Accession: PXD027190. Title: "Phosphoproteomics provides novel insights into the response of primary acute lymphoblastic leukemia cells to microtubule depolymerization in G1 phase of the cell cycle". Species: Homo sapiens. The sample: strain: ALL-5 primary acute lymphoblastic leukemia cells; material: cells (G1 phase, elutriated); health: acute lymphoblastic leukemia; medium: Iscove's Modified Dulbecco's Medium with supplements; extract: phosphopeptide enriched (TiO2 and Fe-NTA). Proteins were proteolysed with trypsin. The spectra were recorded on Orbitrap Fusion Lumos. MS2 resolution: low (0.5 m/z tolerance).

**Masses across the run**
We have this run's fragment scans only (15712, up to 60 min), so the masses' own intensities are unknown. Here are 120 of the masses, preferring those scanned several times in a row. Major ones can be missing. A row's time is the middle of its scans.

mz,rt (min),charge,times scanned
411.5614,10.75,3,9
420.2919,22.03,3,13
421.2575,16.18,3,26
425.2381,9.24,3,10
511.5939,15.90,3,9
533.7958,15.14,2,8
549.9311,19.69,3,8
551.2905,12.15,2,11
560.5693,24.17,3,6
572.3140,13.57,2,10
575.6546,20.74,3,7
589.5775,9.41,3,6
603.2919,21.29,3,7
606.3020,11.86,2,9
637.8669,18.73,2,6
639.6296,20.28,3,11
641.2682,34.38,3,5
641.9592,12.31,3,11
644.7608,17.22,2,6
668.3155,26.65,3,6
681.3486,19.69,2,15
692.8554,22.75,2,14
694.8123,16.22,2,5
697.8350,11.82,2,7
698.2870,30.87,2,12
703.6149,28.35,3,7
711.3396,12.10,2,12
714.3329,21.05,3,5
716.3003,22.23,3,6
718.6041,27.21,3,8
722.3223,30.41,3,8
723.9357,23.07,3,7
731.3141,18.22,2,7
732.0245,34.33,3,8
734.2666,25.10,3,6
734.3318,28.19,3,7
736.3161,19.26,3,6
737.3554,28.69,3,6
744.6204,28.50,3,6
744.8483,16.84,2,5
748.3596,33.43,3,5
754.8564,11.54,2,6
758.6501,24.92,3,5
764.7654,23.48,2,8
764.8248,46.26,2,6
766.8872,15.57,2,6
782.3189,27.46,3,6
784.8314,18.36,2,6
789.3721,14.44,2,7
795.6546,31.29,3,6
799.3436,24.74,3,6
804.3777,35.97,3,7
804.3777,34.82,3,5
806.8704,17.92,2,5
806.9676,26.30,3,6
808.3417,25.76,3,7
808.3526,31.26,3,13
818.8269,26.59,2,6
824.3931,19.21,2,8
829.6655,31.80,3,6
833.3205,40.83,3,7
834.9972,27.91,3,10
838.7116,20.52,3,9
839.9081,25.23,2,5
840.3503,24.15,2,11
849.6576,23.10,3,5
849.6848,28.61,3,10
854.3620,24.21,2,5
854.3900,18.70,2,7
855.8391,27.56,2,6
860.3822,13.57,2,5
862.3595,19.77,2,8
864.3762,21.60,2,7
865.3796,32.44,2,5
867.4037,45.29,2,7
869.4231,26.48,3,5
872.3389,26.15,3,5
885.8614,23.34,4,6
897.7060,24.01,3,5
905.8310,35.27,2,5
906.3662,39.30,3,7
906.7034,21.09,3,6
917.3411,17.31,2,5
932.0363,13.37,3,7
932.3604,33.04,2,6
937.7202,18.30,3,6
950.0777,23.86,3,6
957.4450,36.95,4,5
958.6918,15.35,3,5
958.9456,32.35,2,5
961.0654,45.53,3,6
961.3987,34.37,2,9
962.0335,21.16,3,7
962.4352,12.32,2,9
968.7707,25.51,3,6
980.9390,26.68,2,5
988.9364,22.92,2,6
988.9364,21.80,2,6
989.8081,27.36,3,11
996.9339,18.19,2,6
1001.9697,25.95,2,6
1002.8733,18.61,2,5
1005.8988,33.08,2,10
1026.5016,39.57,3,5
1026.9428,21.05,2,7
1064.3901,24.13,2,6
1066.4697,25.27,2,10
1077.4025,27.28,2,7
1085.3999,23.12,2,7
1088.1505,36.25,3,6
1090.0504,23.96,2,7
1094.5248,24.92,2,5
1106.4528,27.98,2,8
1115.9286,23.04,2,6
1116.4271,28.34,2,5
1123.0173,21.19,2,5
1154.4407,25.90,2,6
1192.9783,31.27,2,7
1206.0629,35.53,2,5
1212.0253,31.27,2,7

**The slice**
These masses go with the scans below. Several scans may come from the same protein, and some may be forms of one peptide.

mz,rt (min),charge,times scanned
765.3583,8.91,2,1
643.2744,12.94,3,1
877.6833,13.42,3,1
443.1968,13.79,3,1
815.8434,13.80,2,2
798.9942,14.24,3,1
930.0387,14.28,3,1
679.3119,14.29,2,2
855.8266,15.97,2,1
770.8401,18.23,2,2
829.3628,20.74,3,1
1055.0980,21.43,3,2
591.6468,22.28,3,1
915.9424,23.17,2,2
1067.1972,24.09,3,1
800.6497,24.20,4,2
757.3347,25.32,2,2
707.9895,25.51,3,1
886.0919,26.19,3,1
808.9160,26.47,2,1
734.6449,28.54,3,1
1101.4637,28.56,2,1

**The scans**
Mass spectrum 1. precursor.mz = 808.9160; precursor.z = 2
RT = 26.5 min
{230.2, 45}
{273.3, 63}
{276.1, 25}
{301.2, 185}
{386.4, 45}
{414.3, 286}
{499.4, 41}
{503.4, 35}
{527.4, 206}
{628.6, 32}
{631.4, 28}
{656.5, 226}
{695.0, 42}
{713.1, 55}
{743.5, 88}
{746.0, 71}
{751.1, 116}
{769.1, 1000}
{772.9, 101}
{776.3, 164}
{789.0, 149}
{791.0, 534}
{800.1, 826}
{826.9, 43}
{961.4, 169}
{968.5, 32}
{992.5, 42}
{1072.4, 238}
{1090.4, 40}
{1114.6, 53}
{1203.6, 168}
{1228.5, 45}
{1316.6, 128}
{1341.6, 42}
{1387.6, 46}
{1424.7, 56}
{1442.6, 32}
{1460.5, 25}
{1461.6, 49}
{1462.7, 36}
First choice: (tmt)-ALIESY(ph)QNLTR
Estimated probability: 99%
Alternative assignments: n/a
Protein: Abl interactor 1 (ABI1, Q8IZP0)
What each peak is:
{230.2, 45} ?
{273.3, 63} a1
{276.1, 25} y2
{301.2, 185} b1
{386.4, 45} a2
{414.3, 286} b2
{499.4, 41} a3
{503.4, 35} y4
{527.4, 206} b3
{628.6, 32} ?
{631.4, 28} y5
{656.5, 226} b4
{695.0, 42} ?
{713.1, 55} ?
{743.5, 88} b5
{746.0, 71} ?
{751.1, 116} ?
{769.1, 1000} ?
{772.9, 101} ?
{776.3, 164} ?
{789.0, 149} ?
{791.0, 534} ?
{800.1, 826} prec-H2O++
{826.9, 43} ?
{961.4, 169} y7
{968.5, 32} b6-H2O
{992.5, 42} ?
{1072.4, 238} y8-H2O
{1090.4, 40} y8
{1114.6, 53} b7
{1203.6, 168} y9
{1228.5, 45} b8
{1316.6, 128} y10
{1341.6, 42} b9
{1387.6, 46} ?
{1424.7, 56} b10-H2O
{1442.6, 32} b10
{1460.5, 25} ?
{1461.6, 49} ?
{1462.7, 36} ?

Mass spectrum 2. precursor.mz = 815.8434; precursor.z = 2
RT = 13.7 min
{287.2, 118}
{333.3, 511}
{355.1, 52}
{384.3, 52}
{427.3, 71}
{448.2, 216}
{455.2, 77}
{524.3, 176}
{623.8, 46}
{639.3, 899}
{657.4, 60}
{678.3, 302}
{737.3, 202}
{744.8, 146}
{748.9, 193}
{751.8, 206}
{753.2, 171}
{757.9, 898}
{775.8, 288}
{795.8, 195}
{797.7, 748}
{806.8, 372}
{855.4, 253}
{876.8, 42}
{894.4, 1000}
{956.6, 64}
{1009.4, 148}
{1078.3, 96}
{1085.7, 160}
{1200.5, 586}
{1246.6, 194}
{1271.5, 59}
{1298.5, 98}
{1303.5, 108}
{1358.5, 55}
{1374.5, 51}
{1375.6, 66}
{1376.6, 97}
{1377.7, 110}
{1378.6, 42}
First choice: (tmt)-GPAS(ph)DSETEDASR
Estimated probability: 99%
Alternative assignments: n/a
Protein: Protein IWS1 homolog (IWS1, Q96ST2)
What each peak is:
{287.2, 118} b1
{333.3, 511} y3
{355.1, 52} ?
{384.3, 52} b2
{427.3, 71} a3
{448.2, 216} y4
{455.2, 77} b3
{524.3, 176} b4-H3PO4
{623.8, 46} y12-H3PO4++
{639.3, 899} b5-H3PO4
{657.4, 60} ?
{678.3, 302} y6
{737.3, 202} b5
{744.8, 146} ?
{748.9, 193} ?
{751.8, 206} ?
{753.2, 171} ?
{757.9, 898} ?
{775.8, 288} ?
{795.8, 195} ?
{797.7, 748} ?
{806.8, 372} prec-H2O++
{855.4, 253} b7-H3PO4
{876.8, 42} ?
{894.4, 1000} y8
{956.6, 64} b8-H3PO4
{1009.4, 148} y9
{1078.3, 96} y10-H3PO4
{1085.7, 160} b9-H3PO4
{1200.5, 586} b10-H3PO4
{1246.6, 194} y12-H3PO4
{1271.5, 59} b11-H3PO4
{1298.5, 98} b10
{1303.5, 108} ?
{1358.5, 55} b12-H3PO4
{1374.5, 51} ?
{1375.6, 66} ?
{1376.6, 97} ?
{1377.7, 110} ?
{1378.6, 42} ?

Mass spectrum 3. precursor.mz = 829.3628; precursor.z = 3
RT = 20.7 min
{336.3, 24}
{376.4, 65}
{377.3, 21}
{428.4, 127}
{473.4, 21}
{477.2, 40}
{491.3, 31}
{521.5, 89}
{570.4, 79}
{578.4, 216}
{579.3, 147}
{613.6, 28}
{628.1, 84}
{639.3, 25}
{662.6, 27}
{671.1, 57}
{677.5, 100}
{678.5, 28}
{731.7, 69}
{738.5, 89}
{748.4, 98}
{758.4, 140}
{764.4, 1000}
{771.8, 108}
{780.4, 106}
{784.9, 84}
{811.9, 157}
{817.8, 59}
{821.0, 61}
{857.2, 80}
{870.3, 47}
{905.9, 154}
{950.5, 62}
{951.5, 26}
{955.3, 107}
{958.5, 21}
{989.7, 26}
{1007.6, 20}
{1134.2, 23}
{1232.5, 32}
First choice: (tmt)-SRVVS(ph)DADDS(ph)DSDAVSDK(tmt)
Estimated probability: 80%
Alternative assignments: (tmt)-S(ph)RVVSDADDS(ph)DSDAVSDK(tmt) (confidence 10%); (tmt)-SRVVS(ph)DADDSDS(ph)DAVSDK(tmt) (confidence 5%)
Too few site-determining ions to place the modification firmly.
Protein: Protein IWS1 homolog (IWS1, Q96ST2)
What each peak is (first sequence):
{336.3, 24} b4++
{376.4, 65} y1
{377.3, 21} y1 isotope
{428.4, 127} b6-H3PO4++
{473.4, 21} ?
{477.2, 40} b6++
{491.3, 31} y2
{521.5, 89} b8-H3PO4++
{570.4, 79} b8++
{578.4, 216} y3
{579.3, 147} ?
{613.6, 28} ?
{628.1, 84} b9++
{639.3, 25} ?
{662.6, 27} b10-H3PO4++
{671.1, 57} ?
{677.5, 100} y4
{678.5, 28} y4 isotope
{731.7, 69} ?
{738.5, 89} ?
{748.4, 98} y5
{758.4, 140} y12-H2O++
{764.4, 1000} ?
{771.8, 108} ?
{780.4, 106} ?
{784.9, 84} ?
{811.9, 157} ?
{817.8, 59} ?
{821.0, 61} b13-H3PO4++
{857.2, 80} ?
{870.3, 47} ?
{905.9, 154} ?
{950.5, 62} y7
{951.5, 26} y7 isotope
{955.3, 107} b15++
{958.5, 21} ?
{989.7, 26} ?
{1007.6, 20} ?
{1134.2, 23} ?
{1232.5, 32} y9

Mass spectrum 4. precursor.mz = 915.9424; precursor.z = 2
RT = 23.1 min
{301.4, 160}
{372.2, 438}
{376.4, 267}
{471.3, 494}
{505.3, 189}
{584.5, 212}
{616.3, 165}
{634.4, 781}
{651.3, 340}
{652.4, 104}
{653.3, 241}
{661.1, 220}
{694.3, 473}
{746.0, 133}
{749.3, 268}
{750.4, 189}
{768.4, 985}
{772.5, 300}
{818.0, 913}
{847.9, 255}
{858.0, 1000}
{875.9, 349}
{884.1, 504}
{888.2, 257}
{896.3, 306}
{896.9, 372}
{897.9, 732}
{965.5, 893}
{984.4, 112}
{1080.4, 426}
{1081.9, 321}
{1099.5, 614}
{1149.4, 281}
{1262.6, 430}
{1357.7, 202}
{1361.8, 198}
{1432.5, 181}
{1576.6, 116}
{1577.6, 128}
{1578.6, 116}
First choice: (tmt)-AAVLS(ph)DSEDEEK(tmt)
Estimated probability: 99%
Alternative assignments: n/a
Protein: Protein IWS1 homolog (IWS1, Q96ST2)
What each peak is:
{301.4, 160} ?
{372.2, 438} b2
{376.4, 267} y1
{471.3, 494} b3
{505.3, 189} y2
{584.5, 212} b4
{616.3, 165} y3-H2O
{634.4, 781} y3
{651.3, 340} ?
{652.4, 104} ?
{653.3, 241} b5-H3PO4
{661.1, 220} ?
{694.3, 473} ?
{746.0, 133} ?
{749.3, 268} y4
{750.4, 189} ?
{768.4, 985} b6-H3PO4
{772.5, 300} ?
{818.0, 913} ?
{847.9, 255} ?
{858.0, 1000} ?
{875.9, 349} ?
{884.1, 504} ?
{888.2, 257} ?
{896.3, 306} ?
{896.9, 372} ?
{897.9, 732} ?
{965.5, 893} y6
{984.4, 112} b8-H3PO4
{1080.4, 426} y7
{1081.9, 321} ?
{1099.5, 614} b9-H3PO4
{1149.4, 281} y8-H3PO4
{1262.6, 430} y9-H3PO4
{1357.7, 202} b11-H3PO4
{1361.8, 198} ?
{1432.5, 181} ?
{1576.6, 116} ?
{1577.6, 128} ?
{1578.6, 116} ?

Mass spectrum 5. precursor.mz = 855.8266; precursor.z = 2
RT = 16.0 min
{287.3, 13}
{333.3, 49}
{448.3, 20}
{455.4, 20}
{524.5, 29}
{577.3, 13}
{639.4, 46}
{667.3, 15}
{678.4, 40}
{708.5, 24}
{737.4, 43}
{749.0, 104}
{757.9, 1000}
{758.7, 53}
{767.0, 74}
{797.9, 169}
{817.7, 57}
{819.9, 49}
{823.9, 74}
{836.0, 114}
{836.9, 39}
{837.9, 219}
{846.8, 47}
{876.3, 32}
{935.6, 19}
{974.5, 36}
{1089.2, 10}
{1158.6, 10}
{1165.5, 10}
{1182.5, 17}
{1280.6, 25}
Relative to scan 2, this peptide measures about 79.97 Da heavier. Recurring here: that scan's b1, b3, b5, y3, y4 and y6. Moved by the same mass: scan 2's y8 to 974.5.
First choice: (tmt)-GPAS(ph)DS(ph)ETEDASR
Estimated probability: 85%
Alternative assignments: n/a
Protein: Protein IWS1 homolog (IWS1, Q96ST2)
What each peak is:
{287.3, 13} b1
{333.3, 49} y3
{448.3, 20} y4
{455.4, 20} b3
{524.5, 29} b4-H3PO4
{577.3, 13} y5
{639.4, 46} b5-H3PO4
{667.3, 15} ?
{678.4, 40} y6
{708.5, 24} ?
{737.4, 43} b5
{749.0, 104} ?
{757.9, 1000} ?
{758.7, 53} ?
{767.0, 74} ?
{797.9, 169} ?
{817.7, 57} ?
{819.9, 49} ?
{823.9, 74} ?
{836.0, 114} ?
{836.9, 39} ?
{837.9, 219} ?
{846.8, 47} prec-H2O++
{876.3, 32} ?
{935.6, 19} b7-H3PO4
{974.5, 36} y8
{1089.2, 10} ?
{1158.6, 10} y10-H3PO4
{1165.5, 10} b9-H3PO4
{1182.5, 17} ?
{1280.6, 25} b10-H3PO4

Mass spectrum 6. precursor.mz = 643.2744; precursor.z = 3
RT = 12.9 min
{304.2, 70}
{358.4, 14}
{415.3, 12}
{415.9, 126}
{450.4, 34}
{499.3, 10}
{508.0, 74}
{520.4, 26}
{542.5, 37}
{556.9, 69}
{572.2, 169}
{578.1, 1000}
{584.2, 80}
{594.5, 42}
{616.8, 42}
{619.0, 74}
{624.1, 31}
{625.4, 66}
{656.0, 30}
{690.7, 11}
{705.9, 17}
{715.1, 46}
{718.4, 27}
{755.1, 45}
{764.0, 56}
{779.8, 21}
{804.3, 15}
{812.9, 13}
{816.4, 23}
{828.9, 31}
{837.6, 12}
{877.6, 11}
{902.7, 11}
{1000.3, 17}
First choice: (tmt)-QK(tmt)DS(ph)DS(ph)ESEER
Estimated probability: 80%
Alternative assignments: (tmt)-QK(tmt)DS(ph)DSES(ph)EER (confidence 15%)
Too few site-determining ions to place the modification firmly.
Protein: Protein IWS1 homolog (IWS1, Q96ST2)
What each peak is (first sequence):
{304.2, 70} y2
{358.4, 14} ?
{415.3, 12} ?
{415.9, 126} b3++
{450.4, 34} b4-H3PO4++
{499.3, 10} ?
{508.0, 74} b5-H3PO4++
{520.4, 26} y4
{542.5, 37} ?
{556.9, 69} b5++
{572.2, 169} ?
{578.1, 1000} ?
{584.2, 80} ?
{594.5, 42} ?
{616.8, 42} ?
{619.0, 74} ?
{624.1, 31} ?
{625.4, 66} ?
{656.0, 30} b7-H3PO4++
{690.7, 11} ?
{705.9, 17} ?
{715.1, 46} ?
{718.4, 27} y6-H3PO4
{755.1, 45} ?
{764.0, 56} b9-H3PO4++
{779.8, 21} ?
{804.3, 15} ?
{812.9, 13} ?
{816.4, 23} y6
{828.9, 31} b10-H3PO4++
{837.6, 12} ?
{877.6, 11} ?
{902.7, 11} ?
{1000.3, 17} y8-H3PO4

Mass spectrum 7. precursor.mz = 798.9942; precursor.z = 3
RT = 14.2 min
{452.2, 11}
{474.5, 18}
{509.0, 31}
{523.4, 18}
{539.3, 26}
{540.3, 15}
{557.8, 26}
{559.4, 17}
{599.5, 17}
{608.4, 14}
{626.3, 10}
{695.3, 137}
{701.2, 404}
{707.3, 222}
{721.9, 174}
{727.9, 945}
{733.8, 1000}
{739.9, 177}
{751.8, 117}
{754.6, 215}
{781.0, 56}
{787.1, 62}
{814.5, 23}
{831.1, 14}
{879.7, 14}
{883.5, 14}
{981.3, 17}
First choice: (tmt)-QIS(ph)RHNS(ph)TTS(ph)STSSGGYR
Estimated probability: 35%
Alternative assignments: (tmt)-QIS(ph)RHNS(ph)TTSS(ph)TSSGGYR (confidence 10%); (tmt)-QIS(ph)RHNS(ph)TTSST(ph)SSGGYR (confidence 10%)
Too few site-determining ions to place the modification firmly.
Protein: Abl interactor 1 (ABI1, Q8IZP0), if the peptide is right
What each peak is (first sequence):
{452.2, 11} ?
{474.5, 18} ?
{509.0, 31} ?
{523.4, 18} ?
{539.3, 26} y5
{540.3, 15} ?
{557.8, 26} b7-H3PO4++
{559.4, 17} ?
{599.5, 17} ?
{608.4, 14} ?
{626.3, 10} ?
{695.3, 137} ?
{701.2, 404} ?
{707.3, 222} ?
{721.9, 174} ?
{727.9, 945} ?
{733.8, 1000} ?
{739.9, 177} ?
{751.8, 117} ?
{754.6, 215} ?
{781.0, 56} ?
{787.1, 62} ?
{814.5, 23} y8
{831.1, 14} ?
{879.7, 14} ?
{883.5, 14} y9-H3PO4
{981.3, 17} ?

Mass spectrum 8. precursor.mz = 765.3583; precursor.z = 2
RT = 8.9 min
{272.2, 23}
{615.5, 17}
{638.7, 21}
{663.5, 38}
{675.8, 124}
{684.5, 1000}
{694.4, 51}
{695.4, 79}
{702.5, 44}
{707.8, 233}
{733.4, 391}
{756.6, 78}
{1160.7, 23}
First choice: (tmt)-RM(ox)NSTGGQT(ph)PR
Estimated probability: 40%
Alternative assignments: (tmt)-RM(ox)NS(ph)TGGQTPR (confidence 35%); (tmt)-RM(ox)NST(ph)GGQTPR (confidence 15%)
Too few site-determining ions to place the modification firmly.
Protein: Protein IWS1 homolog (IWS1, Q96ST2)
What each peak is (first sequence):
{272.2, 23} y2
{615.5, 17} ?
{638.7, 21} ?
{663.5, 38} ?
{675.8, 124} ?
{684.5, 1000} ?
{694.4, 51} ?
{695.4, 79} y6
{702.5, 44} ?
{707.8, 233} ?
{733.4, 391} ?
{756.6, 78} prec-H2O++
{1160.7, 23} b9-H3PO4

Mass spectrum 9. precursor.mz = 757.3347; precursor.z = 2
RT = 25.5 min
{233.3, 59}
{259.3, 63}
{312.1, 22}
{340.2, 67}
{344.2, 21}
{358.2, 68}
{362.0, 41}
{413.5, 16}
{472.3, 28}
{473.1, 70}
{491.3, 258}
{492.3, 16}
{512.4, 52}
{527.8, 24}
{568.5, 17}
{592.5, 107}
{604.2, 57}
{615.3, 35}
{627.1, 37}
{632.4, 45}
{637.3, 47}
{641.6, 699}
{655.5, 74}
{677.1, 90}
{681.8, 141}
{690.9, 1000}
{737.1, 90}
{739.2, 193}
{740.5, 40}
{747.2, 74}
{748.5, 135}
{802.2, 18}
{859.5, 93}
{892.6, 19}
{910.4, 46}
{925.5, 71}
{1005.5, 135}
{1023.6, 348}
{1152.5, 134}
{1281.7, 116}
First choice: (tmt)-GGS(ph)GSGPTIEEVD
Estimated probability: 90%
Alternative assignments: (tmt)-GGSGS(ph)GPTIEEVD (confidence 10%)
Too few site-determining ions to place the modification firmly.
Protein: Heat shock 70 kDa protein 1A (HSPA1A, P0DMV8)
What each peak is (first sequence):
{233.3, 59} y2
{259.3, 63} a1
{312.1, 22} ?
{340.2, 67} ?
{344.2, 21} ?
{358.2, 68} ?
{362.0, 41} y3
{413.5, 16} b3-H3PO4
{472.3, 28} ?
{473.1, 70} y4-H2O
{491.3, 258} y4
{492.3, 16} y4 isotope
{512.4, 52} ?
{527.8, 24} ?
{568.5, 17} ?
{592.5, 107} ?
{604.2, 57} y5
{615.3, 35} ?
{627.1, 37} ?
{632.4, 45} ?
{637.3, 47} b5-H2O
{641.6, 699} ?
{655.5, 74} b5
{677.1, 90} ?
{681.8, 141} ?
{690.9, 1000} ?
{737.1, 90} ?
{739.2, 193} ?
{740.5, 40} ?
{747.2, 74} ?
{748.5, 135} prec-H2O++
{802.2, 18} ?
{859.5, 93} y8
{892.6, 19} b8-H2O
{910.4, 46} b8
{925.5, 71} b9-H3PO4
{1005.5, 135} b9-H2O
{1023.6, 348} b9
{1152.5, 134} b10
{1281.7, 116} b11

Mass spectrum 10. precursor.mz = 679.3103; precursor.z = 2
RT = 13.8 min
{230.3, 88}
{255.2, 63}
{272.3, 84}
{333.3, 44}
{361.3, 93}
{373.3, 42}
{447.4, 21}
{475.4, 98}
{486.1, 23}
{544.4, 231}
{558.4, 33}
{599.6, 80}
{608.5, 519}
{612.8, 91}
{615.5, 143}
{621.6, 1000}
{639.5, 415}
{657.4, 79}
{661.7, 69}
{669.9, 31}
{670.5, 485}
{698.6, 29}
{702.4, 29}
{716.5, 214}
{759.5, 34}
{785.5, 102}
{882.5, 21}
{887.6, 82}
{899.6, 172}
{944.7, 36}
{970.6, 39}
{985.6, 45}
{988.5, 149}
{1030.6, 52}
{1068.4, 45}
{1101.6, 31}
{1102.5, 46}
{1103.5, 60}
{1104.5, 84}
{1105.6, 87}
First choice: (tmt)-MNS(ph)TGGQTPR
Estimated probability: 98%
Alternative assignments: n/a
Protein: Protein IWS1 homolog (IWS1, Q96ST2)
What each peak is:
{230.3, 88} ?
{255.2, 63} y2-NH3
{272.3, 84} y2
{333.3, 44} a1
{361.3, 93} b1
{373.3, 42} y3
{447.4, 21} a2
{475.4, 98} b2
{486.1, 23} ?
{544.4, 231} b3-H3PO4
{558.4, 33} y5
{599.6, 80} ?
{608.5, 519} ?
{612.8, 91} ?
{615.5, 143} y6
{621.6, 1000} ?
{639.5, 415} ?
{657.4, 79} ?
{661.7, 69} ?
{669.9, 31} ?
{670.5, 485} prec-H2O++
{698.6, 29} y7-H2O
{702.4, 29} b5-H3PO4
{716.5, 214} y7
{759.5, 34} b6-H3PO4
{785.5, 102} y8-H3PO4
{882.5, 21} ?
{887.6, 82} b7-H3PO4
{899.6, 172} y9-H3PO4
{944.7, 36} ?
{970.6, 39} ?
{985.6, 45} b7
{988.5, 149} b8-H3PO4
{1030.6, 52} ?
{1068.4, 45} b8-H2O
{1101.6, 31} ?
{1102.5, 46} ?
{1103.5, 60} ?
{1104.5, 84} ?
{1105.6, 87} ?

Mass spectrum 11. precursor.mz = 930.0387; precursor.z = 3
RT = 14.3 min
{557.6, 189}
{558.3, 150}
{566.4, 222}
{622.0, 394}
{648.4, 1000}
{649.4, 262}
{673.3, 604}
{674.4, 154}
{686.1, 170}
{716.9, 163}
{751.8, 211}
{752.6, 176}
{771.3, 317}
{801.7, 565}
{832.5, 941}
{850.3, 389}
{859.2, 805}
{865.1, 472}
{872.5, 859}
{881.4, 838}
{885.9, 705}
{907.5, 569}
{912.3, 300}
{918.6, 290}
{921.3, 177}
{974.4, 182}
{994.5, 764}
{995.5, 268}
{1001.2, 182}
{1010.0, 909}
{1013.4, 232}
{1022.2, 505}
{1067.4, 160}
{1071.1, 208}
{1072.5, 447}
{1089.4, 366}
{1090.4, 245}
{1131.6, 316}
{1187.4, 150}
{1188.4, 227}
First choice: (tmt)-DS(ph)GSDGEDDVNEQHSGSDTGSVER
Estimated probability: 45%
Alternative assignments: (tmt)-DSGS(ph)DGEDDVNEQHSGSDTGSVER (confidence 45%)
Too few site-determining ions to place the modification firmly.
Protein: Protein IWS1 homolog (IWS1, Q96ST2)
What each peak is (first sequence):
{557.6, 189} ?
{558.3, 150} b4-H3PO4
{566.4, 222} y11++
{622.0, 394} ?
{648.4, 1000} y6
{649.4, 262} y6 isotope
{673.3, 604} b5-H3PO4 or y19+++
{674.4, 154} ?
{686.1, 170} ?
{716.9, 163} ?
{751.8, 211} y14++
{752.6, 176} ?
{771.3, 317} b5
{801.7, 565} y15++
{832.5, 941} ?
{850.3, 389} y8
{859.2, 805} y16++
{865.1, 472} ?
{872.5, 859} ?
{881.4, 838} ?
{885.9, 705} ?
{907.5, 569} y9
{912.3, 300} ?
{918.6, 290} ?
{921.3, 177} ?
{974.4, 182} b8-H3PO4
{994.5, 764} y10
{995.5, 268} y10 isotope
{1001.2, 182} ?
{1010.0, 909} ?
{1013.4, 232} b17++
{1022.2, 505} b18-H3PO4++
{1067.4, 160} y20++
{1071.1, 208} b18++
{1072.5, 447} b19-H3PO4++ or b8
{1089.4, 366} b9-H3PO4
{1090.4, 245} b9-H3PO4 isotope
{1131.6, 316} y11
{1187.4, 150} b9
{1188.4, 227} ?

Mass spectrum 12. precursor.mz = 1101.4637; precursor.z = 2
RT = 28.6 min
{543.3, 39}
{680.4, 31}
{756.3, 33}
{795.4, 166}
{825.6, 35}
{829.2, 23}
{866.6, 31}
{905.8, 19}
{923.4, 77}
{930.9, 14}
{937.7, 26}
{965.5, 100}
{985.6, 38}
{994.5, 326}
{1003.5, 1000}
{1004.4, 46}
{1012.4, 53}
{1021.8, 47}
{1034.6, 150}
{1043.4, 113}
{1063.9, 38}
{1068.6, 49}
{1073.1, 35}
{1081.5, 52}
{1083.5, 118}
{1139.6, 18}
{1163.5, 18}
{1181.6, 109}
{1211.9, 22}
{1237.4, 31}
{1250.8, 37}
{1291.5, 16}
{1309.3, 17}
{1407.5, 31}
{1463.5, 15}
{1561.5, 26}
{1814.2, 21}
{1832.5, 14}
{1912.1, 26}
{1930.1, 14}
First choice: (tmt)-SFSEDAVTDS(ph)S(ph)GSGTLPR
Estimated probability: 45%
Alternative assignments: (tmt)-SFSEDAVTDS(ph)SGS(ph)GTLPR (confidence 40%); (tmt)-SFSEDAVTDSS(ph)GS(ph)GTLPR (confidence 10%)
Too few site-determining ions to place the modification firmly.
Protein: Inverted formin-2 (INF2, Q27J81)
What each peak is (first sequence):
{543.3, 39} y5
{680.4, 31} b4
{756.3, 33} y8-H3PO4
{795.4, 166} b5
{825.6, 35} ?
{829.2, 23} ?
{866.6, 31} b6
{905.8, 19} ?
{923.4, 77} y9-H3PO4
{930.9, 14} ?
{937.7, 26} ?
{965.5, 100} b7
{985.6, 38} ?
{994.5, 326} ?
{1003.5, 1000} y9-H2O
{1004.4, 46} ?
{1012.4, 53} ?
{1021.8, 47} ?
{1034.6, 150} ?
{1043.4, 113} ?
{1063.9, 38} ?
{1068.6, 49} ?
{1073.1, 35} ?
{1081.5, 52} ?
{1083.5, 118} ?
{1139.6, 18} y11-H3PO4
{1163.5, 18} ?
{1181.6, 109} b9
{1211.9, 22} ?
{1237.4, 31} y11
{1250.8, 37} b10-H3PO4
{1291.5, 16} ?
{1309.3, 17} ?
{1407.5, 31} y13
{1463.5, 15} ?
{1561.5, 26} b13-H3PO4
{1814.2, 21} ?
{1832.5, 14} ?
{1912.1, 26} ?
{1930.1, 14} ?

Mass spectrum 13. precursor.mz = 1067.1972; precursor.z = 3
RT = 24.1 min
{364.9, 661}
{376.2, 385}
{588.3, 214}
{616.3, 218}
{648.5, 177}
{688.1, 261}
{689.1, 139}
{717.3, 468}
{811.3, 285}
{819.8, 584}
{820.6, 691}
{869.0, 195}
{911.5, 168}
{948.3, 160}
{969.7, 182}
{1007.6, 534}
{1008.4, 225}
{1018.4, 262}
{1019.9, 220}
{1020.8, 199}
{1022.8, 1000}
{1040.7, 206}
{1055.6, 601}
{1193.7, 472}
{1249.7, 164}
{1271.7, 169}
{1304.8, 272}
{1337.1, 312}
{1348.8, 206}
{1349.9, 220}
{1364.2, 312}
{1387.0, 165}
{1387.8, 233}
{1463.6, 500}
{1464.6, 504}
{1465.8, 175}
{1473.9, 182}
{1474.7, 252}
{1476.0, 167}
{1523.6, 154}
First choice: (tmt)-VTGTEGSSSTLVDYTSTSSTGGS(ph)PVRK(tmt)
Estimated probability: 55%
Alternative assignments: (tmt)-VTGTEGSSSTLVDYTSTS(ph)STGGSPVRK(tmt) (confidence 10%); (tmt)-VTGTEGSSSTLVDYTSTSS(ph)TGGSPVRK(tmt) (confidence 10%); (tmt)-VTGTEGSSSTLVDYTS(ph)TSSTGGSPVRK(tmt) (confidence 10%)
Too few site-determining ions to place the modification firmly.
Protein: E3 ubiquitin-protein ligase RBBP6 (RBBP6, Q7Z6E9)
What each peak is (first sequence):
{364.9, 661} y4++
{376.2, 385} y1
{588.3, 214} b4
{616.3, 218} ?
{648.5, 177} ?
{688.1, 261} y12-H3PO4++
{689.1, 139} ?
{717.3, 468} b5
{811.3, 285} ?
{819.8, 584} y14-H3PO4++
{820.6, 691} ?
{869.0, 195} y14++
{911.5, 168} y7-H3PO4
{948.3, 160} b8
{969.7, 182} ?
{1007.6, 534} ?
{1008.4, 225} ?
{1018.4, 262} ?
{1019.9, 220} ?
{1020.8, 199} ?
{1022.8, 1000} ?
{1040.7, 206} ?
{1055.6, 601} ?
{1193.7, 472} ?
{1249.7, 164} b11
{1271.7, 169} ?
{1304.8, 272} ?
{1337.1, 312} ?
{1348.8, 206} b12 or y24-NH3++
{1349.9, 220} ?
{1364.2, 312} ?
{1387.0, 165} y26-H3PO4++
{1387.8, 233} ?
{1463.6, 500} b13
{1464.6, 504} b13 isotope
{1465.8, 175} ?
{1473.9, 182} ?
{1474.7, 252} ?
{1476.0, 167} ?
{1523.6, 154} ?

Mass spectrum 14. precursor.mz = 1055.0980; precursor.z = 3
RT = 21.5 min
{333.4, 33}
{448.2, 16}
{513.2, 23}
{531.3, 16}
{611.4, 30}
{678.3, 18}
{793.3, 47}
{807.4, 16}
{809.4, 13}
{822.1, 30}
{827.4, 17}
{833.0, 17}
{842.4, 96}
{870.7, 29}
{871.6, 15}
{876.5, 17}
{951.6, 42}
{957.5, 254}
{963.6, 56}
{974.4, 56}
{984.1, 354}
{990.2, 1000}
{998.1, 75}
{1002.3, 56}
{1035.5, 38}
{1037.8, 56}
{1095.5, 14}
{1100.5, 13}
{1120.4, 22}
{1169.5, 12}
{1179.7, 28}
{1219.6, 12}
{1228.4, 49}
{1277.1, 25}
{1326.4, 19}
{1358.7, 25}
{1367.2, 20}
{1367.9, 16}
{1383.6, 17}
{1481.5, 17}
First choice: (tmt)-VS(ph)DSESEGPQK(tmt)GPAS(ph)DS(ph)ETEDASR
Estimated probability: 65%
Alternative assignments: (tmt)-VSDS(ph)ESEGPQK(tmt)GPAS(ph)DS(ph)ETEDASR (confidence 20%)
Too few site-determining ions to place the modification firmly.
Protein: Protein IWS1 homolog (IWS1, Q96ST2)
What each peak is (first sequence):
{333.4, 33} y3
{448.2, 16} ?
{513.2, 23} ?
{531.3, 16} ?
{611.4, 30} b3
{678.3, 18} ?
{793.3, 47} b11-H3PO4++
{807.4, 16} ?
{809.4, 13} ?
{822.1, 30} ?
{827.4, 17} b5
{833.0, 17} ?
{842.4, 96} b11++
{870.7, 29} ?
{871.6, 15} ?
{876.5, 17} y8-H3PO4
{951.6, 42} ?
{957.5, 254} y8-NH3
{963.6, 56} ?
{974.4, 56} y8
{984.1, 354} y15++
{990.2, 1000} ?
{998.1, 75} ?
{1002.3, 56} b8-H3PO4
{1035.5, 38} ?
{1037.8, 56} ?
{1095.5, 14} ?
{1100.5, 13} b8
{1120.4, 22} y19-H3PO4++
{1169.5, 12} ?
{1179.7, 28} ?
{1219.6, 12} ?
{1228.4, 49} y21-H3PO4++
{1277.1, 25} y21++
{1326.4, 19} ?
{1358.7, 25} b20++
{1367.2, 20} b21-H3PO4++
{1367.9, 16} ?
{1383.6, 17} y13-H3PO4
{1481.5, 17} y13

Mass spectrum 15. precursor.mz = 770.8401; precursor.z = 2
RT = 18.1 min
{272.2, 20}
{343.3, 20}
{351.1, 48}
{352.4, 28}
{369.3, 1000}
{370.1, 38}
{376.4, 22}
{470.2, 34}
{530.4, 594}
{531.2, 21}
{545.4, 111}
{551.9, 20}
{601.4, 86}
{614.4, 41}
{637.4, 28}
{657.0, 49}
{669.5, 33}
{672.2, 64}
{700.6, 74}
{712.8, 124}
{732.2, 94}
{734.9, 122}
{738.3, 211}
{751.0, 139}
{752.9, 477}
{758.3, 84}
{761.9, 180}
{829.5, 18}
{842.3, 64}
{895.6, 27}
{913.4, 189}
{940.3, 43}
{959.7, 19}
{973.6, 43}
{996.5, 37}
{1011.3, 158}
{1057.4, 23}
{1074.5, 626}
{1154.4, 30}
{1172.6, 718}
First choice: (tmt)-ISDS(ph)ESEDPPR
Estimated probability: 70%
Alternative assignments: (tmt)-ISDSES(ph)EDPPR (confidence 25%)
Too few site-determining ions to place the modification firmly.
Protein: Protein IWS1 homolog (IWS1, Q96ST2)
What each peak is (first sequence):
{272.2, 20} y2
{343.3, 20} b1
{351.1, 48} ?
{352.4, 28} y3-NH3
{369.3, 1000} y3
{370.1, 38} y3 isotope
{376.4, 22} ?
{470.2, 34} ?
{530.4, 594} ?
{531.2, 21} ?
{545.4, 111} b3
{551.9, 20} ?
{601.4, 86} ?
{614.4, 41} b4-H3PO4
{637.4, 28} ?
{657.0, 49} ?
{669.5, 33} ?
{672.2, 64} ?
{700.6, 74} y6
{712.8, 124} ?
{732.2, 94} ?
{734.9, 122} ?
{738.3, 211} ?
{751.0, 139} ?
{752.9, 477} ?
{758.3, 84} ?
{761.9, 180} prec-H2O++
{829.5, 18} y7
{842.3, 64} ?
{895.6, 27} ?
{913.4, 189} ?
{940.3, 43} ?
{959.7, 19} b7-H3PO4
{973.6, 43} ?
{996.5, 37} y8
{1011.3, 158} ?
{1057.4, 23} b7
{1074.5, 626} b8-H3PO4
{1154.4, 30} b8-H2O
{1172.6, 718} b8

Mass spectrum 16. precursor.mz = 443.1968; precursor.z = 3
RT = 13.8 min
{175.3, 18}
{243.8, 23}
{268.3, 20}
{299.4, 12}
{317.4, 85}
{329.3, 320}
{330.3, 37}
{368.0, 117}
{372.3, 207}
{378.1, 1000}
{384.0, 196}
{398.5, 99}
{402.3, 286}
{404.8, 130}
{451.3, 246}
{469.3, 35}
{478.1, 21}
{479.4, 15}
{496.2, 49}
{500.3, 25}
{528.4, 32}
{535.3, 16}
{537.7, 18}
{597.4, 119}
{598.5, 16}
First choice: (tmt)-LGS(ph)QHS(ph)PGR
Estimated probability: 99%
Alternative assignments: n/a
Protein: Abl interactor 1 (ABI1, Q8IZP0)
What each peak is:
{175.3, 18} ?
{243.8, 23} ?
{268.3, 20} y5-H3PO4++
{299.4, 12} ?
{317.4, 85} y5++
{329.3, 320} y3
{330.3, 37} ?
{368.0, 117} b5-H3PO4++
{372.3, 207} a2 or y6-H2O++
{378.1, 1000} ?
{384.0, 196} ?
{398.5, 99} ?
{402.3, 286} ?
{404.8, 130} ?
{451.3, 246} b6-H3PO4++
{469.3, 35} b3-H3PO4
{478.1, 21} ?
{479.4, 15} ?
{496.2, 49} y4
{500.3, 25} ?
{528.4, 32} b8-H3PO4++
{535.3, 16} y5-H3PO4
{537.7, 18} ?
{597.4, 119} b4-H3PO4
{598.5, 16} b4-H3PO4 isotope

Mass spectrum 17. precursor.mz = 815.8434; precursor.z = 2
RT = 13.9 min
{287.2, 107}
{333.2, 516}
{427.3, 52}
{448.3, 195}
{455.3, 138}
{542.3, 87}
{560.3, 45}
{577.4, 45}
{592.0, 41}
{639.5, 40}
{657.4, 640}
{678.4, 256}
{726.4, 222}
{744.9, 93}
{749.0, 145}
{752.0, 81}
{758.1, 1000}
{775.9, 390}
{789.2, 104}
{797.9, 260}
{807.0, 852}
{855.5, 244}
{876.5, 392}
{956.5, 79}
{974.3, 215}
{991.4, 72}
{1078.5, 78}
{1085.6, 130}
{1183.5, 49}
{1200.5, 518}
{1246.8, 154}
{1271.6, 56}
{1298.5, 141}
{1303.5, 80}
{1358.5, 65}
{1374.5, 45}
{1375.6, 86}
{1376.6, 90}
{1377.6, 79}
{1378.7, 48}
Same precursor as scan 2 and at about the same time. A modification may sit on another residue here, which would move the fragments between the two sites. Shared peaks include that scan's b1, b3, b10, y3, y4 and y6.
First choice: (tmt)-GPASDS(ph)ETEDASR
Estimated probability: 95%
Alternative assignments: n/a
Protein: Protein IWS1 homolog (IWS1, Q96ST2)
What each peak is:
{287.2, 107} b1
{333.2, 516} y3
{427.3, 52} a3
{448.3, 195} y4
{455.3, 138} b3
{542.3, 87} b4
{560.3, 45} y5-NH3
{577.4, 45} y5
{592.0, 41} ?
{639.5, 40} b5-H2O
{657.4, 640} b5
{678.4, 256} y6
{726.4, 222} b6-H3PO4
{744.9, 93} ?
{749.0, 145} ?
{752.0, 81} ?
{758.1, 1000} ?
{775.9, 390} ?
{789.2, 104} y7-H2O
{797.9, 260} ?
{807.0, 852} prec-H2O++
{855.5, 244} b7-H3PO4
{876.5, 392} y8-H3PO4
{956.5, 79} b8-H3PO4
{974.3, 215} y8
{991.4, 72} y9-H3PO4
{1078.5, 78} y10-H3PO4
{1085.6, 130} b9-H3PO4
{1183.5, 49} b9
{1200.5, 518} b10-H3PO4
{1246.8, 154} y12-H3PO4
{1271.6, 56} b11-H3PO4
{1298.5, 141} b10
{1303.5, 80} ?
{1358.5, 65} b12-H3PO4
{1374.5, 45} ?
{1375.6, 86} ?
{1376.6, 90} ?
{1377.6, 79} ?
{1378.7, 48} ?

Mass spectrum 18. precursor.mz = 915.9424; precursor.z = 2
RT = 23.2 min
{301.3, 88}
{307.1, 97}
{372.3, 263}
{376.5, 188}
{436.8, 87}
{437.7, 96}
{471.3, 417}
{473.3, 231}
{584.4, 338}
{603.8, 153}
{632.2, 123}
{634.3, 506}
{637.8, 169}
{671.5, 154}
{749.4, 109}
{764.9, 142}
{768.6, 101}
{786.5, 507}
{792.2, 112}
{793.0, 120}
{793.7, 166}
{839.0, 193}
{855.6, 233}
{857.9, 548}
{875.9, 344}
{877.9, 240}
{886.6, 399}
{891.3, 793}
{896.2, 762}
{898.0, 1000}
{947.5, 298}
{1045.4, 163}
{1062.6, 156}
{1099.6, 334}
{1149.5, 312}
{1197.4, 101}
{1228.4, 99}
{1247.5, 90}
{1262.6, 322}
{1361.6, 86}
Same precursor as scan 4 and at about the same time. A modification may sit on another residue here, which would move the fragments between the two sites. Shared peaks include that scan's b2, b3, b4, y1, y3 and y4.
First choice: (tmt)-AAVLSDS(ph)EDEEK(tmt)
Estimated probability: 99%
Alternative assignments: n/a
Protein: Protein IWS1 homolog (IWS1, Q96ST2)
What each peak is:
{301.3, 88} b1
{307.1, 97} ?
{372.3, 263} b2
{376.5, 188} y1
{436.8, 87} ?
{437.7, 96} ?
{471.3, 417} b3
{473.3, 231} ?
{584.4, 338} b4
{603.8, 153} ?
{632.2, 123} ?
{634.3, 506} y3
{637.8, 169} ?
{671.5, 154} b5
{749.4, 109} y4
{764.9, 142} ?
{768.6, 101} b6-H2O
{786.5, 507} b6
{792.2, 112} ?
{793.0, 120} ?
{793.7, 166} ?
{839.0, 193} ?
{855.6, 233} b7-H3PO4
{857.9, 548} ?
{875.9, 344} ?
{877.9, 240} ?
{886.6, 399} ?
{891.3, 793} ?
{896.2, 762} ?
{898.0, 1000} ?
{947.5, 298} y6-H3PO4
{1045.4, 163} y6
{1062.6, 156} y7-H3PO4
{1099.6, 334} b9-H3PO4
{1149.5, 312} y8-H3PO4
{1197.4, 101} b9
{1228.4, 99} ?
{1247.5, 90} y8
{1262.6, 322} y9-H3PO4
{1361.6, 86} y10-H3PO4

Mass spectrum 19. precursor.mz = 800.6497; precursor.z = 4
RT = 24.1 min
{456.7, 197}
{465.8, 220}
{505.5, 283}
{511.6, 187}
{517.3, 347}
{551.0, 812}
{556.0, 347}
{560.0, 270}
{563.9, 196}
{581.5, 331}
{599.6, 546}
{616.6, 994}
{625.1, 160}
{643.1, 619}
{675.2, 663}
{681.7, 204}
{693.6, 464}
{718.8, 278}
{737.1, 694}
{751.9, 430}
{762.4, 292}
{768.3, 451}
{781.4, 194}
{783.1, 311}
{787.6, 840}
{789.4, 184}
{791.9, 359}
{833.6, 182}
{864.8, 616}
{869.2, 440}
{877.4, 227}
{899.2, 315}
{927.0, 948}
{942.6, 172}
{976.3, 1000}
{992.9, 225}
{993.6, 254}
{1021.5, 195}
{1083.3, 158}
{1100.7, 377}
First choice: (tmt)-VTGTEGSSSTLVDYTSTSSTGGS(ph)PVRK(tmt)
Estimated probability: 80%
Alternative assignments: n/a
Protein: E3 ubiquitin-protein ligase RBBP6 (RBBP6, Q7Z6E9), if the peptide is right
What each peak is:
{456.7, 197} ?
{465.8, 220} ?
{505.5, 283} y7++
{511.6, 187} ?
{517.3, 347} ?
{551.0, 812} ?
{556.0, 347} y8++
{560.0, 270} ?
{563.9, 196} ?
{581.5, 331} ?
{599.6, 546} ?
{616.6, 994} ?
{625.1, 160} ?
{643.1, 619} y10++
{675.2, 663} ?
{681.7, 204} ?
{693.6, 464} ?
{718.8, 278} ?
{737.1, 694} y12++
{751.9, 430} ?
{762.4, 292} ?
{768.3, 451} ?
{781.4, 194} ?
{783.1, 311} ?
{787.6, 840} y13++
{789.4, 184} ?
{791.9, 359} ?
{833.6, 182} ?
{864.8, 616} b15++
{869.2, 440} y14++
{877.4, 227} y5-H2O or y15-H3PO4++
{899.2, 315} ?
{927.0, 948} ?
{942.6, 172} ?
{976.3, 1000} y16++
{992.9, 225} ?
{993.6, 254} ?
{1021.5, 195} ?
{1083.3, 158} y18++
{1100.7, 377} ?

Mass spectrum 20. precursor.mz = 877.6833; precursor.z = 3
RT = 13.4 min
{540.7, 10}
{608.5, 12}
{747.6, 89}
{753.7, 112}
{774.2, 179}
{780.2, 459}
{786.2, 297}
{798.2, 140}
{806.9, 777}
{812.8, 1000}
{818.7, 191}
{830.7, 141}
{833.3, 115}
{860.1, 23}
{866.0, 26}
First choice: not identified

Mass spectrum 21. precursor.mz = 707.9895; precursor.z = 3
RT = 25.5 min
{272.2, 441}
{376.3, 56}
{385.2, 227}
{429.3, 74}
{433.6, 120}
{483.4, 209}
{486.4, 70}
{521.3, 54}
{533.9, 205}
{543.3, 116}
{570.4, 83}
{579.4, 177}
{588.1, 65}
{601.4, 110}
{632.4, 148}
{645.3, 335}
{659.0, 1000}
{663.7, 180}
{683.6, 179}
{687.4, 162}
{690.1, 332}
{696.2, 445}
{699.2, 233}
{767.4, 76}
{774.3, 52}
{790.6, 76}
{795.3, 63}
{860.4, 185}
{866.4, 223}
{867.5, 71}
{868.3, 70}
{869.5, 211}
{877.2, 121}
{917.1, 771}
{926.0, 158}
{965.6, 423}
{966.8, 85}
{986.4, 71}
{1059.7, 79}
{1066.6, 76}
First choice: (tmt)-SFSEDAVTDS(ph)SGSGTLPR
Estimated probability: 80%
Alternative assignments: (tmt)-SFSEDAVTDSS(ph)GSGTLPR (confidence 15%)
Too few site-determining ions to place the modification firmly.
Protein: Inverted formin-2 (INF2, Q27J81)
What each peak is (first sequence):
{272.2, 441} y2
{376.3, 56} ?
{385.2, 227} y3
{429.3, 74} ?
{433.6, 120} ?
{483.4, 209} b7++
{486.4, 70} y4
{521.3, 54} ?
{533.9, 205} b8++
{543.3, 116} y5
{570.4, 83} y11-H2O++
{579.4, 177} y11++
{588.1, 65} ?
{601.4, 110} ?
{632.4, 148} ?
{645.3, 335} ?
{659.0, 1000} ?
{663.7, 180} ?
{683.6, 179} ?
{687.4, 162} y7
{690.1, 332} ?
{696.2, 445} ?
{699.2, 233} ?
{767.4, 76} a5
{774.3, 52} y8
{790.6, 76} b13++
{795.3, 63} b5
{860.4, 185} b15-H2O++
{866.4, 223} b6
{867.5, 71} b6 isotope
{868.3, 70} ?
{869.5, 211} b15++
{877.2, 121} b16-H3PO4++
{917.1, 771} b16-H2O++
{926.0, 158} b16++
{965.6, 423} b7 or b17-H2O++
{966.8, 85} ?
{986.4, 71} ?
{1059.7, 79} ?
{1066.6, 76} b8

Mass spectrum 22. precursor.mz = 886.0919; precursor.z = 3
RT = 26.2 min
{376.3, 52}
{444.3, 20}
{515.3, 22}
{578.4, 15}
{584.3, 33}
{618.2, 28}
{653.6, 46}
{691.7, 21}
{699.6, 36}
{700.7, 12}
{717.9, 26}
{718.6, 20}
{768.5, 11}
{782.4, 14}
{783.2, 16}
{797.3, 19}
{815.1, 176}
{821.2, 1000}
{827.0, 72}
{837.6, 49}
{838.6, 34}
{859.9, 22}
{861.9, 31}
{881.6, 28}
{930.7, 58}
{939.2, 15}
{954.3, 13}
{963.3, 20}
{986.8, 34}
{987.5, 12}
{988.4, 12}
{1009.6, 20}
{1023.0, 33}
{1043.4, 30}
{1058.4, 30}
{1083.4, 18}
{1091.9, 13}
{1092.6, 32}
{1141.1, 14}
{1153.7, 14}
First choice: (tmt)-TIAS(ph)DS(ph)EEEAGK(tmt)ELSDK(tmt)
Estimated probability: 98%
Alternative assignments: n/a
Protein: Protein IWS1 homolog (IWS1, Q96ST2)
What each peak is:
{376.3, 52} y1
{444.3, 20} ?
{515.3, 22} b3
{578.4, 15} ?
{584.3, 33} b4-H3PO4
{618.2, 28} y7++
{653.6, 46} ?
{691.7, 21} ?
{699.6, 36} ?
{700.7, 12} ?
{717.9, 26} y9++
{718.6, 20} ?
{768.5, 11} ?
{782.4, 14} ?
{783.2, 16} ?
{797.3, 19} ?
{815.1, 176} ?
{821.2, 1000} ?
{827.0, 72} ?
{837.6, 49} ?
{838.6, 34} ?
{859.9, 22} ?
{861.9, 31} ?
{881.6, 28} y12-H3PO4++
{930.7, 58} y12++
{939.2, 15} ?
{954.3, 13} ?
{963.3, 20} ?
{986.8, 34} ?
{987.5, 12} ?
{988.4, 12} ?
{1009.6, 20} ?
{1023.0, 33} ?
{1043.4, 30} ?
{1058.4, 30} ?
{1083.4, 18} ?
{1091.9, 13} ?
{1092.6, 32} ?
{1141.1, 14} ?
{1153.7, 14} ?

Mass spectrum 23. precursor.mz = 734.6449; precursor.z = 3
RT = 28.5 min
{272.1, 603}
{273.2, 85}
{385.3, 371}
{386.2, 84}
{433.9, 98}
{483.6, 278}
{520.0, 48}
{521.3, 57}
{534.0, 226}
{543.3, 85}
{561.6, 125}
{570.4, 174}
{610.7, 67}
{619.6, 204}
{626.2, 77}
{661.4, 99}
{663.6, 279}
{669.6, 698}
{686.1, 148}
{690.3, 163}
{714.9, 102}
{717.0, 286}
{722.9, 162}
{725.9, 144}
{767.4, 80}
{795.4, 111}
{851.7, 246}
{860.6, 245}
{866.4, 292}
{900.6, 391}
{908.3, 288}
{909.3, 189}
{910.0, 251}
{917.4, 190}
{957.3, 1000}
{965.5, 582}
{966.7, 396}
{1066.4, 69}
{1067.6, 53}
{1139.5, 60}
First choice: (tmt)-SFSEDAVTDS(ph)SGS(ph)GTLPR
Estimated probability: 45%
Alternative assignments: (tmt)-SFSEDAVTDSS(ph)GS(ph)GTLPR (confidence 25%); (tmt)-SFSEDAVTDS(ph)S(ph)GSGTLPR (confidence 10%)
Too few site-determining ions to place the modification firmly.
Protein: Inverted formin-2 (INF2, Q27J81)
What each peak is (first sequence):
{272.1, 603} y2
{273.2, 85} ?
{385.3, 371} y3
{386.2, 84} y3 isotope
{433.9, 98} b6++
{483.6, 278} ?
{520.0, 48} y10-H3PO4++
{521.3, 57} ?
{534.0, 226} b8++
{543.3, 85} y5
{561.6, 125} ?
{570.4, 174} y11-H3PO4++
{610.7, 67} ?
{619.6, 204} y11++ or y12-H3PO4++
{626.2, 77} b10-H3PO4++
{661.4, 99} ?
{663.6, 279} ?
{669.6, 698} b11-H3PO4++
{686.1, 148} ?
{690.3, 163} ?
{714.9, 102} ?
{717.0, 286} ?
{722.9, 162} ?
{725.9, 144} ?
{767.4, 80} y7
{795.4, 111} b5
{851.7, 246} ?
{860.6, 245} b15-H3PO4++
{866.4, 292} b6
{900.6, 391} b15-H2O++
{908.3, 288} ?
{909.3, 189} ?
{910.0, 251} ?
{917.4, 190} ?
{957.3, 1000} b16-H2O++
{965.5, 582} b7
{966.7, 396} b7 isotope
{1066.4, 69} b8
{1067.6, 53} ?
{1139.5, 60} y11-H3PO4

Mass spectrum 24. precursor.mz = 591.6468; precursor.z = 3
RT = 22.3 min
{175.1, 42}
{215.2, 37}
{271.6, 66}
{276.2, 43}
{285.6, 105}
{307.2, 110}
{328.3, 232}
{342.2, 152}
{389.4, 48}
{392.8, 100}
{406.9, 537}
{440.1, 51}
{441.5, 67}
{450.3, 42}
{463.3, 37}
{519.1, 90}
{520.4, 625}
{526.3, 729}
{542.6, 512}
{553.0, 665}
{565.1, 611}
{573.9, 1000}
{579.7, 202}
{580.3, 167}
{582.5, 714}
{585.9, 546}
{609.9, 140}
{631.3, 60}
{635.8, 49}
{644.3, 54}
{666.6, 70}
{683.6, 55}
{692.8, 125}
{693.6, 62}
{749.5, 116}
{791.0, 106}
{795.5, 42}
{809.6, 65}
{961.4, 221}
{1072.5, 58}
Against scan 1, this peptide measures about 156.10 Da heavier. Shared peaks include scan 1's y2, y5 and y7. Moved by the same mass: that scan's b3 to 683.6 (b4 here).
First choice: (tmt)-RALIESY(ph)QNLTR
Estimated probability: 90%
Alternative assignments: (tmt)-RALIES(ph)YQNLTR (confidence 10%)
Too few site-determining ions to place the modification firmly.
Protein: Abl interactor 1 (ABI1, Q8IZP0)
What each peak is (first sequence):
{175.1, 42} y1
{215.2, 37} ?
{271.6, 66} ?
{276.2, 43} y2
{285.6, 105} b3++
{307.2, 110} ?
{328.3, 232} ?
{342.2, 152} b4++
{389.4, 48} y3
{392.8, 100} ?
{406.9, 537} b5++
{440.1, 51} ?
{441.5, 67} b6-H2O++
{450.3, 42} b6++
{463.3, 37} ?
{519.1, 90} ?
{520.4, 625} ?
{526.3, 729} ?
{542.6, 512} a3
{553.0, 665} ?
{565.1, 611} ?
{573.9, 1000} ?
{579.7, 202} ?
{580.3, 167} ?
{582.5, 714} ?
{585.9, 546} prec-H2O+++
{609.9, 140} ?
{631.3, 60} y5
{635.8, 49} b8++
{644.3, 54} ?
{666.6, 70} b4-NH3
{683.6, 55} b4
{692.8, 125} b9++
{693.6, 62} ?
{749.5, 116} b10++
{791.0, 106} b11-H2O++
{795.5, 42} b5-NH3
{809.6, 65} ?
{961.4, 221} y7
{1072.5, 58} y8-H2O

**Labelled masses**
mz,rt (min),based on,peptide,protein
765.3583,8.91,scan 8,(tmt)-RM(ox)NSTGGQT(ph)PR (site uncertain),IWS1
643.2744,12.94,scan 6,(tmt)-QK(tmt)DS(ph)DS(ph)ESEER (site uncertain),IWS1
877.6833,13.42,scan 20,unassigned,-
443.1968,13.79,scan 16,(tmt)-LGS(ph)QHS(ph)PGR,ABI1
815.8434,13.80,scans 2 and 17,(tmt)-GPAS(ph)DSETEDASR,IWS1
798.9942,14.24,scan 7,(tmt)-QIS(ph)RHNS(ph)TTS(ph)STSSGGYR (only a guess),"ABI1, if the peptide is right"
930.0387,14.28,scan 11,(tmt)-DS(ph)GSDGEDDVNEQHSGSDTGSVER (site uncertain),IWS1
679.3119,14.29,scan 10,(tmt)-MNS(ph)TGGQTPR,IWS1
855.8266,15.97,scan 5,(tmt)-GPAS(ph)DS(ph)ETEDASR,IWS1
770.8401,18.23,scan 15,(tmt)-ISDS(ph)ESEDPPR (site uncertain),IWS1
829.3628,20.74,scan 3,(tmt)-SRVVS(ph)DADDS(ph)DSDAVSDK(tmt) (site uncertain),IWS1
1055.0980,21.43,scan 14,(tmt)-VS(ph)DSESEGPQK(tmt)GPAS(ph)DS(ph)ETEDASR (site uncertain),IWS1
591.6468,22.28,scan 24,(tmt)-RALIESY(ph)QNLTR (site uncertain),ABI1
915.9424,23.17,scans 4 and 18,(tmt)-AAVLSDS(ph)EDEEK(tmt),IWS1
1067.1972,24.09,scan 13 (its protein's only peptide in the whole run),(tmt)-VTGTEGSSSTLVDYTSTSSTGGS(ph)PVRK(tmt) (site uncertain),RBBP6 (rests on one peptide)
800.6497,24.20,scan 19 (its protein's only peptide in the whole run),(tmt)-VTGTEGSSSTLVDYTSTSSTGGS(ph)PVRK(tmt) (uncertain),"RBBP6, if the peptide is right (rests on one peptide)"
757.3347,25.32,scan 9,(tmt)-GGS(ph)GSGPTIEEVD (site uncertain),HSPA1A
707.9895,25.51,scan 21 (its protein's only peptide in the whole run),(tmt)-SFSEDAVTDS(ph)SGSGTLPR (site uncertain),INF2 (rests on one peptide)
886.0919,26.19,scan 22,(tmt)-TIAS(ph)DS(ph)EEEAGK(tmt)ELSDK(tmt),IWS1
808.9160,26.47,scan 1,(tmt)-ALIESY(ph)QNLTR,ABI1
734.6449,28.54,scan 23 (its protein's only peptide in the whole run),(tmt)-SFSEDAVTDS(ph)SGS(ph)GTLPR (site uncertain),INF2 (rests on one peptide)
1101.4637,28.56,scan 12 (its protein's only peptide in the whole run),(tmt)-SFSEDAVTDS(ph)S(ph)GSGTLPR (site uncertain),INF2 (rests on one peptide)

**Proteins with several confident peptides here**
- Scans 1, 16 and 24: 3 peptides of Abl interactor 1 (ABI1, Q8IZP0). These scans cover residues 17-28 and 220-228 of its 508 residues. Scan 7 may belong here too.
- Scans 2, 3, 4, 5, 6, 8, 10, 11, 14, 15, 17, 18 and 22: 10 peptides of Protein IWS1 homolog (IWS1, Q96ST2). These scans cover residues 24-47, 90-100, 247-257, 299-322, 394-405, 411-428, 435-451 and 717-727 of its 819 residues.